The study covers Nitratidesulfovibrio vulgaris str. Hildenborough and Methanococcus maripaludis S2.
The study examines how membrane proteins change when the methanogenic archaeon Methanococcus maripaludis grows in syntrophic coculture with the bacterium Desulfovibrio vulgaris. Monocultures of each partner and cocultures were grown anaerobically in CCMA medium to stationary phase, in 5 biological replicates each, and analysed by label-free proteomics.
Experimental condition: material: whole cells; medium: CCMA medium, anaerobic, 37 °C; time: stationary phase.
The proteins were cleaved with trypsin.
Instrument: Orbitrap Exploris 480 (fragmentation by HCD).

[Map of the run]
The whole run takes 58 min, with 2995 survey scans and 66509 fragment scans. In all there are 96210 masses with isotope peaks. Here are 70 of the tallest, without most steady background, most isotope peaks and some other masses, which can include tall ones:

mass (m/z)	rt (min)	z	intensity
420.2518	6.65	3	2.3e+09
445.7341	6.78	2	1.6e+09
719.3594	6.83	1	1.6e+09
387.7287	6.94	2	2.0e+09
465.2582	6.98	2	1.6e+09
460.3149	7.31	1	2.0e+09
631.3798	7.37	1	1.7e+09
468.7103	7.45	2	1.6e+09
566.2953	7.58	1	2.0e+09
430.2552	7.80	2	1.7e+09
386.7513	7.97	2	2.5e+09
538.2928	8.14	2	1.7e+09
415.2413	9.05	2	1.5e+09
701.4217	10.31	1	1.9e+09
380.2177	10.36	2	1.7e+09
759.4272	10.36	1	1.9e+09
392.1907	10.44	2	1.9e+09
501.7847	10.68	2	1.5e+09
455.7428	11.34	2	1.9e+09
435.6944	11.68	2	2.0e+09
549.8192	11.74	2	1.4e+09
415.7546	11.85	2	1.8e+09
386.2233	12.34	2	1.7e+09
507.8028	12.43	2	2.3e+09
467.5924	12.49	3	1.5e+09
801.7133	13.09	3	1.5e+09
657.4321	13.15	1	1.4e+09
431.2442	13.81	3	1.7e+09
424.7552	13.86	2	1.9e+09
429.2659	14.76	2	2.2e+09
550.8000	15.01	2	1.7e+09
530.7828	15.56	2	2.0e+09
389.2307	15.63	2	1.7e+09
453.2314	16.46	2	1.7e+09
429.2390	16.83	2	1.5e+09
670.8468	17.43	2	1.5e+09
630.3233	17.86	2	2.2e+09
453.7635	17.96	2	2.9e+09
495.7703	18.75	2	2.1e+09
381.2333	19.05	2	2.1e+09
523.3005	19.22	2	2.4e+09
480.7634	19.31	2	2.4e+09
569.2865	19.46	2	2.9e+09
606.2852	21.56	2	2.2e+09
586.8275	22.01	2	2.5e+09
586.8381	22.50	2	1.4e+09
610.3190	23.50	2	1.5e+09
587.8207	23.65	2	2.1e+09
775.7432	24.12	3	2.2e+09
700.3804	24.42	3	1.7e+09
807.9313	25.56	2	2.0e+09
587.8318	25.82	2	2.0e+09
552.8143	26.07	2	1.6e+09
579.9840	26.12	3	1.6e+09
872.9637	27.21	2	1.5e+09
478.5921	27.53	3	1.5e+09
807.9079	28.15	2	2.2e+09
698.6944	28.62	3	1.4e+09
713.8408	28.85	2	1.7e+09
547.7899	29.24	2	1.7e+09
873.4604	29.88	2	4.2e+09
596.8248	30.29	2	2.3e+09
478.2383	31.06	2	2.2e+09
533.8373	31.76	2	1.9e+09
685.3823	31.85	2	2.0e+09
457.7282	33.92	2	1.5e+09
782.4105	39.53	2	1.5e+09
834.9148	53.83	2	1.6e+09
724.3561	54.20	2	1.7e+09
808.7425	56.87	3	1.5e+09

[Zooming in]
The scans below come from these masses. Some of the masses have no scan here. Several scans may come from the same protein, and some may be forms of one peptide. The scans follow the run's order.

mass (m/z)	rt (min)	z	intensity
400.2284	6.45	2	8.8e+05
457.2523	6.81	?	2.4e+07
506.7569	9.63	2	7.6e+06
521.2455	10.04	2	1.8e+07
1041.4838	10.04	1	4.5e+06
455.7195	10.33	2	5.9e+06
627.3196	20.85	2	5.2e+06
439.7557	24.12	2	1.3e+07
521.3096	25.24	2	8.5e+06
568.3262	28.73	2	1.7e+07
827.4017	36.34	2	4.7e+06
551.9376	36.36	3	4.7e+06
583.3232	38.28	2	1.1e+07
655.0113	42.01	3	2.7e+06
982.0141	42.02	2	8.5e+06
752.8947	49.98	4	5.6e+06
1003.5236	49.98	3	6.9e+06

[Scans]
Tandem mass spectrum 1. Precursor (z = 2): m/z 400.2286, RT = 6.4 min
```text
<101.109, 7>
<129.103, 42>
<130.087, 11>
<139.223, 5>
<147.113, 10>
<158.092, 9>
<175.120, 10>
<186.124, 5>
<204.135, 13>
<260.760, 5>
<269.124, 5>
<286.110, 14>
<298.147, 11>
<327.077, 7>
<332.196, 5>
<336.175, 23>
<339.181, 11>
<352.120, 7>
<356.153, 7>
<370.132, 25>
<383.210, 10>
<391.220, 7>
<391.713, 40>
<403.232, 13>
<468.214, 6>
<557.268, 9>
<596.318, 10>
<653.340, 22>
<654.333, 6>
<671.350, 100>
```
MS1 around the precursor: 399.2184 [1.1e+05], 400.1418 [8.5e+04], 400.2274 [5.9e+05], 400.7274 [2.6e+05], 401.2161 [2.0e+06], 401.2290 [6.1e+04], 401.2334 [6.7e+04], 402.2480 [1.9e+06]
Matches:
* TLPHFGK (moderate, 75%)
From: DNA-directed RNA polymerase subunit Rpo1N (rpoA1, Q6LXI8, Methanococcus maripaludis), if the peptide is right
What each peak is:
y1-H2O: 129.103
prec-NH3^2: 391.713
b6: 653.340
y2: 204.135
y1-NH3: 130.087
b5: 596.318
y1: 147.113
prec-H2O^2: 391.220
K immonium: 101.109
y2-H2O: 186.124

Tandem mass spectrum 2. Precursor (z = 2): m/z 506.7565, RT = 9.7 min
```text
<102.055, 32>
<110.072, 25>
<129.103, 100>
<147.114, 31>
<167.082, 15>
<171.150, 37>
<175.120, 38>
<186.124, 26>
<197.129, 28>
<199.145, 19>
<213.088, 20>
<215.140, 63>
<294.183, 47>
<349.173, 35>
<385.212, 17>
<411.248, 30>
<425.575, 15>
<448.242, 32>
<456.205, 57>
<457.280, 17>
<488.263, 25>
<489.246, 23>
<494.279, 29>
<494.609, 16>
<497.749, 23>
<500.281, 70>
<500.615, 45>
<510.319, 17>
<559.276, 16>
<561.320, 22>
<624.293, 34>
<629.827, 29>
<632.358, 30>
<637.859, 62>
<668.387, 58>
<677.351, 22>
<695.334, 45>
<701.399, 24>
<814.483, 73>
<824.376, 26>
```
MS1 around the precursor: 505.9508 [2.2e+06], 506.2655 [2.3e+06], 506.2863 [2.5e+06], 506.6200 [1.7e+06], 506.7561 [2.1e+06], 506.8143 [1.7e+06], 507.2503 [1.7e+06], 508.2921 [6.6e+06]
Matches:
* ENHAALMAR (high, 90%)
From: DNA-directed RNA polymerase subunit Rpo1N (rpoA1, Q6LXI8, Methanococcus maripaludis)
What each peak is:
y1: 175.120
a1: 102.055
y6: 632.358
H immonium: 110.072
prec-H2O^2: 497.749
y5: 561.320
y7^2: 385.212

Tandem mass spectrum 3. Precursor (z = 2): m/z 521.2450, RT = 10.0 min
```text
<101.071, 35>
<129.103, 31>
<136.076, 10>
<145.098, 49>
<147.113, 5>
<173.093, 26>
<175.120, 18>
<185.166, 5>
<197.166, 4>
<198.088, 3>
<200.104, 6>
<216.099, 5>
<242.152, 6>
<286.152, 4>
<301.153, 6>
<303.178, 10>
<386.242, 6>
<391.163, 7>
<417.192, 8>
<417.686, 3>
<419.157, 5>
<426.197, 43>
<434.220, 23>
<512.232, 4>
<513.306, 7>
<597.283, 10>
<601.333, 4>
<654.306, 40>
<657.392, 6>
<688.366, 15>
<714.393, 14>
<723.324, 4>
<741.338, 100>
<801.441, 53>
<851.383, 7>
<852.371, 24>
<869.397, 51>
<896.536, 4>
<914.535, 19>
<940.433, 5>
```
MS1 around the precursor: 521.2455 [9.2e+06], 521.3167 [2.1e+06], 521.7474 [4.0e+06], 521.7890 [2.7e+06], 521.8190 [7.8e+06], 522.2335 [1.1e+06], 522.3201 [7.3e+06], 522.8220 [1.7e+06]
Matches:
* TAQSGYMQR (very high, 99%)
From: DNA-directed RNA polymerase subunit Rpo1N (rpoA1, Q6LXI8, Methanococcus maripaludis)
What each peak is:
y6: 741.338
y7: 869.397
a2: 145.098
y7-H2O^2: 426.197
y5: 654.306
Q immonium: 101.071
b2: 173.093
y7-NH3: 852.371
y3: 434.220
y1: 175.120
y2: 303.178
Y immonium: 136.076
y4: 597.283
y3-NH3: 417.192
y7-H2O: 851.383
int AQ: 200.104
b3: 301.153
y8: 940.433
int QS: 216.099
y2-NH3: 286.152
y6-H2O: 723.324
int QS-H2O: 198.088
Likely also present: KLLSTNPAAK (2+, m/z 521.82): y1 147.113, y4 386.242, y6 601.333, b6 657.392, y7 688.366, y9 914.535

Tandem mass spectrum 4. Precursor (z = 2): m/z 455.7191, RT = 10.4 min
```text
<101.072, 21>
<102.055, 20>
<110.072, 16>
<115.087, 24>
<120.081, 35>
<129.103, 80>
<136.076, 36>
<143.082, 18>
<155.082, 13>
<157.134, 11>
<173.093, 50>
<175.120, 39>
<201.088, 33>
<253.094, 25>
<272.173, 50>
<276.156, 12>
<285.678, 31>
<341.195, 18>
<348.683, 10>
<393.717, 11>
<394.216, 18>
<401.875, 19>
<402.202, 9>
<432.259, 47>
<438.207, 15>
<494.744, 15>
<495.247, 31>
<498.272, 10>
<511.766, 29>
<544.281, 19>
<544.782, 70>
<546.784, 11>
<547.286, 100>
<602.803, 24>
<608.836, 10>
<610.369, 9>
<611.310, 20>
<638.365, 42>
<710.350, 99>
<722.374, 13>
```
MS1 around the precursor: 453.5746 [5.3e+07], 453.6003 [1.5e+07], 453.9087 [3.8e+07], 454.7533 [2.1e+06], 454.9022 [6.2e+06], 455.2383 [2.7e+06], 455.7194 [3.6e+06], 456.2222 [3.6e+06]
Matches:
* AEYDGTVR (very high, 99%)
From: DNA-directed RNA polymerase subunit Rpo1N (rpoA1, Q6LXI8, Methanococcus maripaludis)
What each peak is:
y5: 547.286
y6: 710.350
a2: 173.093
y4: 432.259
y1: 175.120
Y immonium: 136.076
b2: 201.088
E immonium: 102.055

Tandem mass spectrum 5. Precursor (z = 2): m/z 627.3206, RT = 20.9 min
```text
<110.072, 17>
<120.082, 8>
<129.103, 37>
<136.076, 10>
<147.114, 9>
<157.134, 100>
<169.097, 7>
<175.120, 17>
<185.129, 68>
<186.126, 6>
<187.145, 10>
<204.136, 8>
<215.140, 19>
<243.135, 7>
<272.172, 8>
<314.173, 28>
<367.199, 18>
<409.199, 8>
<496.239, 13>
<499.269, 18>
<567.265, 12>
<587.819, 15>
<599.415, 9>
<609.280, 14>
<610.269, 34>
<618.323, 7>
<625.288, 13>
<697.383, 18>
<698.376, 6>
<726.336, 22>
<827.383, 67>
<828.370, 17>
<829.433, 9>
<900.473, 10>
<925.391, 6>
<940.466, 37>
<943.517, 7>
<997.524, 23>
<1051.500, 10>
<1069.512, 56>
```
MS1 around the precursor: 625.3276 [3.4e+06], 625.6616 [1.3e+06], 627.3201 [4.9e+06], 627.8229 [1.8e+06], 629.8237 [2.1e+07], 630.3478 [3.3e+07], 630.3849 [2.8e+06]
Matches:
* AIEITTEEYGK (very high, 99%)
From: Uncharacterized protein (MMP0518, Q6LZV5, Methanococcus maripaludis)
What each peak is:
a2: 157.134
b2: 185.129
y7: 827.383
y9: 1069.512
y1-H2O: 129.103
y8: 940.466
b3: 314.173
y6: 726.336
int IT: 215.140
y3: 367.199
y5: 625.288
y4: 496.239
y9-H2O: 1051.500
int IT-CO: 187.145
Y immonium: 136.076
y1: 147.114
y2: 204.136
int IE: 243.135
y2-H2O: 186.126

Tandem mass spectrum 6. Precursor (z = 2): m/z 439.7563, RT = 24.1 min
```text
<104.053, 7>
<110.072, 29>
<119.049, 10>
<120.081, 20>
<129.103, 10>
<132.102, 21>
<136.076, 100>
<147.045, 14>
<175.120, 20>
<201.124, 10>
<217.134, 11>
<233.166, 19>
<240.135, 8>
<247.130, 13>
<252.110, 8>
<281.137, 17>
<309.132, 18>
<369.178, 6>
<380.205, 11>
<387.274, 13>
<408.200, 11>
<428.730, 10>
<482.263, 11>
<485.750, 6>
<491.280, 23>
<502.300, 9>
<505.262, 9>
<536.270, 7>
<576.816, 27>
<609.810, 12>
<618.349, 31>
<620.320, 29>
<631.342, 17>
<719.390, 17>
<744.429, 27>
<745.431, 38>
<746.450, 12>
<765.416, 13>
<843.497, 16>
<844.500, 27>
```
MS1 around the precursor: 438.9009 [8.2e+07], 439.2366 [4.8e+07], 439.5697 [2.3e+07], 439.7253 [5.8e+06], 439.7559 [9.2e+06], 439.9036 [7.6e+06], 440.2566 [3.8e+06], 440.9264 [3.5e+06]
Matches:
* LFLDAATK (very high, 99%)
From: DNA-directed RNA polymerase subunit Rpo1N (rpoA1, Q6LXI8, Methanococcus maripaludis)
What each peak is:
y6: 618.349
F immonium: 120.081
a2: 233.166
b6: 631.342
y7: 765.416
y1-H2O: 129.103
y5: 505.262
Likely also present: YGGGHVIEDLVR (3+, m/z 438.90): y1 175.120, y3 387.274, y4 502.300, y6 744.429, y7 843.497

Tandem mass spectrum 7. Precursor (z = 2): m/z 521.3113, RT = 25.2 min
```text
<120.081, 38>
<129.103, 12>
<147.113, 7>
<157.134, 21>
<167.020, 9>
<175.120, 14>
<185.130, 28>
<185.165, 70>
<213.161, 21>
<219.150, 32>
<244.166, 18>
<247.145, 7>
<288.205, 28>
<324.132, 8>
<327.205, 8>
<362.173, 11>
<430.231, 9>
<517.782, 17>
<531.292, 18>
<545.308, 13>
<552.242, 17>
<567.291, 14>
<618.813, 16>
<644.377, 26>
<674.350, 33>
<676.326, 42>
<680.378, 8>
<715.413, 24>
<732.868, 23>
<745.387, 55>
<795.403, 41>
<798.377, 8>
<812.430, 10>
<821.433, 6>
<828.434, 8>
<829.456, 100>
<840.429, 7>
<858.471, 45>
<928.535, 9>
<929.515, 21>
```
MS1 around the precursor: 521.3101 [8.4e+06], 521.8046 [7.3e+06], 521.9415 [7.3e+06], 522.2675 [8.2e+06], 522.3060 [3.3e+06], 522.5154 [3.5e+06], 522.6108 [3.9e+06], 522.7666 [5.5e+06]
Matches:
* LVNALQDIR (very high, 99%)
From: DNA-directed RNA polymerase subunit Rpo1N (rpoA1, Q6LXI8, Methanococcus maripaludis)
What each peak is:
y7: 829.456
a2: 185.165
y2: 288.205
y5: 644.377
y6: 715.413
b2: 213.161
y4: 531.292
y1: 175.120
y7-NH3: 812.430
y8: 928.535
b3: 327.205
Likely also present: LALAEELQR (2+, m/z 521.80): b2 185.130, y4 545.308, y5 674.350, y6 745.387, y7 858.471, y8 929.515

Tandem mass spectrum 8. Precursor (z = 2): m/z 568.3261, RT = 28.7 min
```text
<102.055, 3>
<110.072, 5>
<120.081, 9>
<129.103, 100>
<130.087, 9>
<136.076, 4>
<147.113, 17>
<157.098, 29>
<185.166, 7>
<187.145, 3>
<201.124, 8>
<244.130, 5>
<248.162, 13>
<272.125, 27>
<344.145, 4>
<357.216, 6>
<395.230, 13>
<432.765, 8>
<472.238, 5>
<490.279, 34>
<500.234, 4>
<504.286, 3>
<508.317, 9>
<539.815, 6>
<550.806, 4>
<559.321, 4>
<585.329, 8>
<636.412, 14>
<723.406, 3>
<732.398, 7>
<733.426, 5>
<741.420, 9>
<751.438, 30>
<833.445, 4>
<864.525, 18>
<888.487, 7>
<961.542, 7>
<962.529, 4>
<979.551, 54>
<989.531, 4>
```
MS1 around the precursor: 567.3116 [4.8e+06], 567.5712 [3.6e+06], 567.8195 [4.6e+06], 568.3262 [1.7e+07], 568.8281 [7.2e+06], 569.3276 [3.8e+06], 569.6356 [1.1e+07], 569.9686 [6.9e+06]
Matches:
* GVDLDKIFTK (very high, 99%)
From: DNA-directed RNA polymerase subunit Rpo1N (rpoA1, Q6LXI8, Methanococcus maripaludis)
What each peak is:
a2: 129.103
y8: 979.551
y8^2: 490.279
y6: 751.438
b2: 157.098
b3: 272.125
y7: 864.525
y1: 147.113
y5: 636.412
y3: 395.230
y2: 248.162
b7: 741.420
y1-NH3: 130.087
F immonium: 120.081
y4: 508.317
y7^2: 432.765
y8-H2O: 961.542
b8: 888.487
int LDK: 357.216
y9^2: 539.815
y6-H2O: 733.426
a3: 244.130
prec-H2O^2: 559.321
b5: 500.234
int DLD: 344.145
b9: 989.531
y8-NH3: 962.529
int DKIF: 504.286
b7-H2O: 723.406

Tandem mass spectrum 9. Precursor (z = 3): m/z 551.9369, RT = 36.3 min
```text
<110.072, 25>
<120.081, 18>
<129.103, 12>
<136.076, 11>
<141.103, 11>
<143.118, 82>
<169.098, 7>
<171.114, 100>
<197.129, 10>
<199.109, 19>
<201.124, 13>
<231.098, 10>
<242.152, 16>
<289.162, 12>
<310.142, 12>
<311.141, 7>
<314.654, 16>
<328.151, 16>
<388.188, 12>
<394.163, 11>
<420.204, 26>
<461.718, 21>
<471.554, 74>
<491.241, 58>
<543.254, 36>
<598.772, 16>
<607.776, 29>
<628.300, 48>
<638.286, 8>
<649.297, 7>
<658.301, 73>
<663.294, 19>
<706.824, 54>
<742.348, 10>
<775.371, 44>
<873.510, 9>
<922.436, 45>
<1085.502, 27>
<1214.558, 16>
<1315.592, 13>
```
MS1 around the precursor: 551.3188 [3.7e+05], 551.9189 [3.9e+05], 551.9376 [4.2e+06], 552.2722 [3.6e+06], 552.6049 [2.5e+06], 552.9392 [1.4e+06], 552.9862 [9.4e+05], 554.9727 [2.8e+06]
Matches:
* GLAPTEYFFHAMGGR (very high, 99%)
From: DNA-directed RNA polymerase subunit Rpo1N (rpoA1, Q6LXI8, Methanococcus maripaludis)
What each peak is:
b2: 171.114
a2: 143.118
y12^3: 471.554
y11^2: 658.301
y5: 491.241
y12^2: 706.824
y6: 628.300
y8: 922.436
y7: 775.371
y9^2: 543.254
y10^2: 607.776
y9: 1085.502
y4: 420.204
H immonium: 110.072
y8^2: 461.718
int PT: 199.109
F immonium: 120.081
y10-H2O^2: 598.772
b3: 242.152
int PTE: 328.151
y6^2: 314.654
y11: 1315.592
int PTE-H2O: 310.142
y7^2: 388.188
y3: 289.162
Y immonium: 136.076
int TEY: 394.163
int AP-CO: 141.103
y13^2: 742.348
int TE: 231.098
int PTEYF: 638.286
y11-H2O^2: 649.297
int AP: 169.098
int YF: 311.141

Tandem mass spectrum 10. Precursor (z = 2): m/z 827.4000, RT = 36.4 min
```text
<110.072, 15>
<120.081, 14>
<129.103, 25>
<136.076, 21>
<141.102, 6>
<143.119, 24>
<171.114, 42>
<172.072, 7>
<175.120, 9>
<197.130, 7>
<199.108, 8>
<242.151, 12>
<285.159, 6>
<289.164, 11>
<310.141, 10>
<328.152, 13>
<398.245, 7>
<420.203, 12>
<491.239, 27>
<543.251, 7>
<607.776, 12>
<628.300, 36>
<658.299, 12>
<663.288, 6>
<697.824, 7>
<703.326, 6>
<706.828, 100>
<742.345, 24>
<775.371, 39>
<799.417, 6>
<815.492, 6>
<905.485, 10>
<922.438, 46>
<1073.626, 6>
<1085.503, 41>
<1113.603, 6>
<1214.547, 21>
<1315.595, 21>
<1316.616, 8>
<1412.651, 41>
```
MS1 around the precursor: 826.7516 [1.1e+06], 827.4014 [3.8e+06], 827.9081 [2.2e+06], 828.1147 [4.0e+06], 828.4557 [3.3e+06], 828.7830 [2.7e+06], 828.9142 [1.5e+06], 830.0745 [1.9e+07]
The same neutral mass as scan 9, in a different charge state and at about the same time. The peaks in common include scan 9's y8, y9, y9^2, y10^2, y11, y11^2, y12^2 and y13^2.
Matches:
* GLAPTEYFFHAMGGR (very high, 99%)
From: DNA-directed RNA polymerase subunit Rpo1N (rpoA1, Q6LXI8, Methanococcus maripaludis)
What each peak is:
y12^2: 706.828
y8: 922.438
b2: 171.114
y9: 1085.503
y12: 1412.651
y7: 775.371
y6: 628.300
y5: 491.239
y13^2: 742.345
a2: 143.119
y11: 1315.595
y10: 1214.547
Y immonium: 136.076
H immonium: 110.072
F immonium: 120.081
int PTE: 328.152
b3: 242.151
y11^2: 658.299
y4: 420.203
y10^2: 607.776
y3: 289.164
int PTE-H2O: 310.141
y1: 175.120
int PT: 199.108
y9^2: 543.251
y12-H2O^2: 697.824

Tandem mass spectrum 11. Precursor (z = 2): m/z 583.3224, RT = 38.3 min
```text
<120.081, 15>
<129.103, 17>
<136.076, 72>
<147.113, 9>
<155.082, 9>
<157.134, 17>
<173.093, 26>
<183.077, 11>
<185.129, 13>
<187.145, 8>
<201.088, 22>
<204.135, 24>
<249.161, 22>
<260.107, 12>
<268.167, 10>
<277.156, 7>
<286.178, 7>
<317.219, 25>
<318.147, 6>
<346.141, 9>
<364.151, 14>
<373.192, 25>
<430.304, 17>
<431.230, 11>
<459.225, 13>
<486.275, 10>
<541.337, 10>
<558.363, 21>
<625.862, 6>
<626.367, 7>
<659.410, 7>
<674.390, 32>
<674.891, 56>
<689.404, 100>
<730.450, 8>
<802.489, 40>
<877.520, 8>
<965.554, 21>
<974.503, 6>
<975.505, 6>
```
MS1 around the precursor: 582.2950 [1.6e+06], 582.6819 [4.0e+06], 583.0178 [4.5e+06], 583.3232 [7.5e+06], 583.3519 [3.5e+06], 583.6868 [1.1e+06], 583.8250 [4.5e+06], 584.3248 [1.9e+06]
Matches:
* EAYIMQILGK (very high, 99%)
From: DNA-directed RNA polymerase subunit Rpo1N (rpoA1, Q6LXI8, Methanococcus maripaludis)
What each peak is:
y6: 689.404
Y immonium: 136.076
y7: 802.489
a2: 173.093
y3: 317.219
int IMQ: 373.192
y2: 204.135
b2: 201.088
int YI-CO: 249.161
y8: 965.554
y5: 558.363
y1-H2O: 129.103
y4: 430.304
b3: 364.151
b4-H2O: 459.225
int MQ: 260.107
b2-H2O: 183.077
int IMQI: 486.275
y5-NH3: 541.337
y1: 147.113
b3-H2O: 346.141
int YI: 277.156
Likely also present: LATLPPYLFAGIDKVK (3+, m/z 582.68): b2 185.129, b3 286.178, y6 659.410, y7 730.450, y8 877.520

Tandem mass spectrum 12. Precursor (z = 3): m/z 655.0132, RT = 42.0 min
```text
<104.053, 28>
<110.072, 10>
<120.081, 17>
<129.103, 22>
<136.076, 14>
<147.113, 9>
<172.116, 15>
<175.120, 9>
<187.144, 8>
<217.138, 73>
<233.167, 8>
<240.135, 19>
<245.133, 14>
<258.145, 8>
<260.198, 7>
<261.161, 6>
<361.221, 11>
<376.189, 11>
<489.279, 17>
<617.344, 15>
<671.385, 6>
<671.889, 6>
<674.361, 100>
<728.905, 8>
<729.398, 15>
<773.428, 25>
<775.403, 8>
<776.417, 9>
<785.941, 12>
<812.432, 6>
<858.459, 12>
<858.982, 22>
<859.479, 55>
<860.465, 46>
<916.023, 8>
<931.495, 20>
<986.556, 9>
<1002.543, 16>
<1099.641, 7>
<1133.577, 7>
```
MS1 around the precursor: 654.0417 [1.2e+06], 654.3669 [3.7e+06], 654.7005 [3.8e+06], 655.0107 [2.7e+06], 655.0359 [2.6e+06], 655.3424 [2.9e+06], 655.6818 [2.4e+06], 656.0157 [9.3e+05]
Matches:
* GSLLNITMMAASVGQQSVR (very high, 99%)
From: DNA-directed RNA polymerase subunit Rpo1N (rpoA1, Q6LXI8, Methanococcus maripaludis)
What each peak is:
y6: 674.361
y8: 860.465
M immonium: 104.053
y7: 773.428
y9: 931.495
b3-H2O: 240.135
y4: 489.279
y10: 1002.543
y5: 617.344
y3: 361.221
y1: 175.120
b3: 258.145
y11: 1133.577
b8-H2O: 812.432

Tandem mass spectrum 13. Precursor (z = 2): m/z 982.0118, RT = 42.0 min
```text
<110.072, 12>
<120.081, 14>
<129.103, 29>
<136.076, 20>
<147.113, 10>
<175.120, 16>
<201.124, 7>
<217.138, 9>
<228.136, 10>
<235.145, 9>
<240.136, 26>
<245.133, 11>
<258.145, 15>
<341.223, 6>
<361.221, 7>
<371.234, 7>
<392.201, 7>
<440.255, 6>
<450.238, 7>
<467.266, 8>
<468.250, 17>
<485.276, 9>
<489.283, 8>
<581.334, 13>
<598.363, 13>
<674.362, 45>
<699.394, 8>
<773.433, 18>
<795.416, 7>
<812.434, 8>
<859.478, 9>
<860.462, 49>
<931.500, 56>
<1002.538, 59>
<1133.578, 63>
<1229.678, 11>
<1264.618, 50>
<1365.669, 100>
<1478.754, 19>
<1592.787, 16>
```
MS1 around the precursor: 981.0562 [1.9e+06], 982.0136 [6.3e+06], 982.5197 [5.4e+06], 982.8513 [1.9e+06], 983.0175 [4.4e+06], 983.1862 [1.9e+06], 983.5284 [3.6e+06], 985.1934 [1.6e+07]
The same neutral mass as scan 12, in a different charge state and at about the same time. Recurring here: that scan's y3, y4, y6, y7, y8, y9, y10 and y11.
Matches:
* GSLLNITMMAASVGQQSVR (very high, 99%)
From: DNA-directed RNA polymerase subunit Rpo1N (rpoA1, Q6LXI8, Methanococcus maripaludis)
What each peak is:
y13: 1365.669
y11: 1133.578
y10: 1002.538
y9: 931.500
y12: 1264.618
y8: 860.462
y6: 674.362
b3-H2O: 240.136
y14: 1478.754
y7: 773.433
b5-NH3: 468.250
y15: 1592.787
y1: 175.120
b3: 258.145
b6-NH3: 581.334
b6: 598.363
int LN: 228.136
b5: 485.276
b5-H2O: 467.266
y4: 489.283
b8-H2O: 812.434
b4: 371.234
int SL: 201.124
y3: 361.221
int LLN: 341.223

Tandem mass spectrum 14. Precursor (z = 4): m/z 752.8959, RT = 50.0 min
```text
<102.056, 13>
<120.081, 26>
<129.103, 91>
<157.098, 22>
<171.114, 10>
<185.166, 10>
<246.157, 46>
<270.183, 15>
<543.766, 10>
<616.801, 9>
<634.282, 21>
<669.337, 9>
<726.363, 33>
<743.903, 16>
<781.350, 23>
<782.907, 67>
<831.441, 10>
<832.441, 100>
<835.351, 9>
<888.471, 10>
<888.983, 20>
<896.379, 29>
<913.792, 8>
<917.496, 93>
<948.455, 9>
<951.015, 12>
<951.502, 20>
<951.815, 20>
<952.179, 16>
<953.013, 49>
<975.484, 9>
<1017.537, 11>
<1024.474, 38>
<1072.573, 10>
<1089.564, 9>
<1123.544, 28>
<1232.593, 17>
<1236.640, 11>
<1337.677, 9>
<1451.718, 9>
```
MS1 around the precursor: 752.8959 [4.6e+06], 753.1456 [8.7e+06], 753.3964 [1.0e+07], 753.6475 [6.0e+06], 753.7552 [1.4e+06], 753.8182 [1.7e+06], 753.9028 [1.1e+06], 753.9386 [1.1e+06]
Matches:
* GVIDKNGFGSEAGIVLNTLVKDFGSEDAR (very high, 99%)
From: DNA-directed RNA polymerase subunit Rpo1N (rpoA1, Q6LXI8, Methanococcus maripaludis)
What each peak is:
y15^2: 832.441
y17^2: 917.496
a2: 129.103
y14^2: 782.907
y18^2: 953.013
y2: 246.157
y9: 1024.474
y13^2: 726.363
y8: 896.379
y10: 1123.544
F immonium: 120.081
y7: 781.350
b2: 157.098
y6: 634.282
y16^2: 888.983
b13: 1232.593
b3: 270.183
E immonium: 102.056
y11: 1236.640
y19^2: 1017.537
b11-H2O^2: 543.766
int GI: 171.114
b8: 831.441
y12: 1337.677
y13: 1451.718
b13^2: 616.801
y21^2: 1089.564
y12^2: 669.337
y26^3: 913.792

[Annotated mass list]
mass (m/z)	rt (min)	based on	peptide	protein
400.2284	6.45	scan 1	TLPHFGK (uncertain)	rpoA1, if the peptide is right
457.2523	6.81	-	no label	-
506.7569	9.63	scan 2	ENHAALMAR	rpoA1
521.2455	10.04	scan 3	TAQSGYMQR	rpoA1
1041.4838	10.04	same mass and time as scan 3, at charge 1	TAQSGYMQR	rpoA1
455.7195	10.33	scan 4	AEYDGTVR	rpoA1
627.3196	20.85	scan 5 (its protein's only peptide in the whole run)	AIEITTEEYGK	Uncharacterized protein (Q6LZV5) (rests on one peptide)
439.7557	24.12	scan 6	LFLDAATK	rpoA1
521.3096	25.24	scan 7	LVNALQDIR	rpoA1
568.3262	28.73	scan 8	GVDLDKIFTK	rpoA1
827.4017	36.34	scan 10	GLAPTEYFFHAMGGR	rpoA1
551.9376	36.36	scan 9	GLAPTEYFFHAMGGR	rpoA1
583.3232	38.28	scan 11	EAYIMQILGK	rpoA1
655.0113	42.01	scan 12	GSLLNITMMAASVGQQSVR	rpoA1
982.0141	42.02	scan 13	GSLLNITMMAASVGQQSVR	rpoA1
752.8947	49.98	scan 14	GVIDKNGFGSEAGIVLNTLVKDFGSEDAR	rpoA1
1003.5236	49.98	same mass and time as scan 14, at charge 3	GVIDKNGFGSEAGIVLNTLVKDFGSEDAR	rpoA1

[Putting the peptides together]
- Scans 2, 3, 4, 6, 7, 8, 9, 10, 11, 12, 13 and 14: 10 peptides of DNA-directed RNA polymerase subunit Rpo1N (rpoA1, Q6LXI8, Methanococcus maripaludis). These scans cover residues 605-641, 705-714, 730-738, 743-761, 797-811, 821-829, 831-847 and 873-882 of its 889 residues. Scan 1 may belong here too.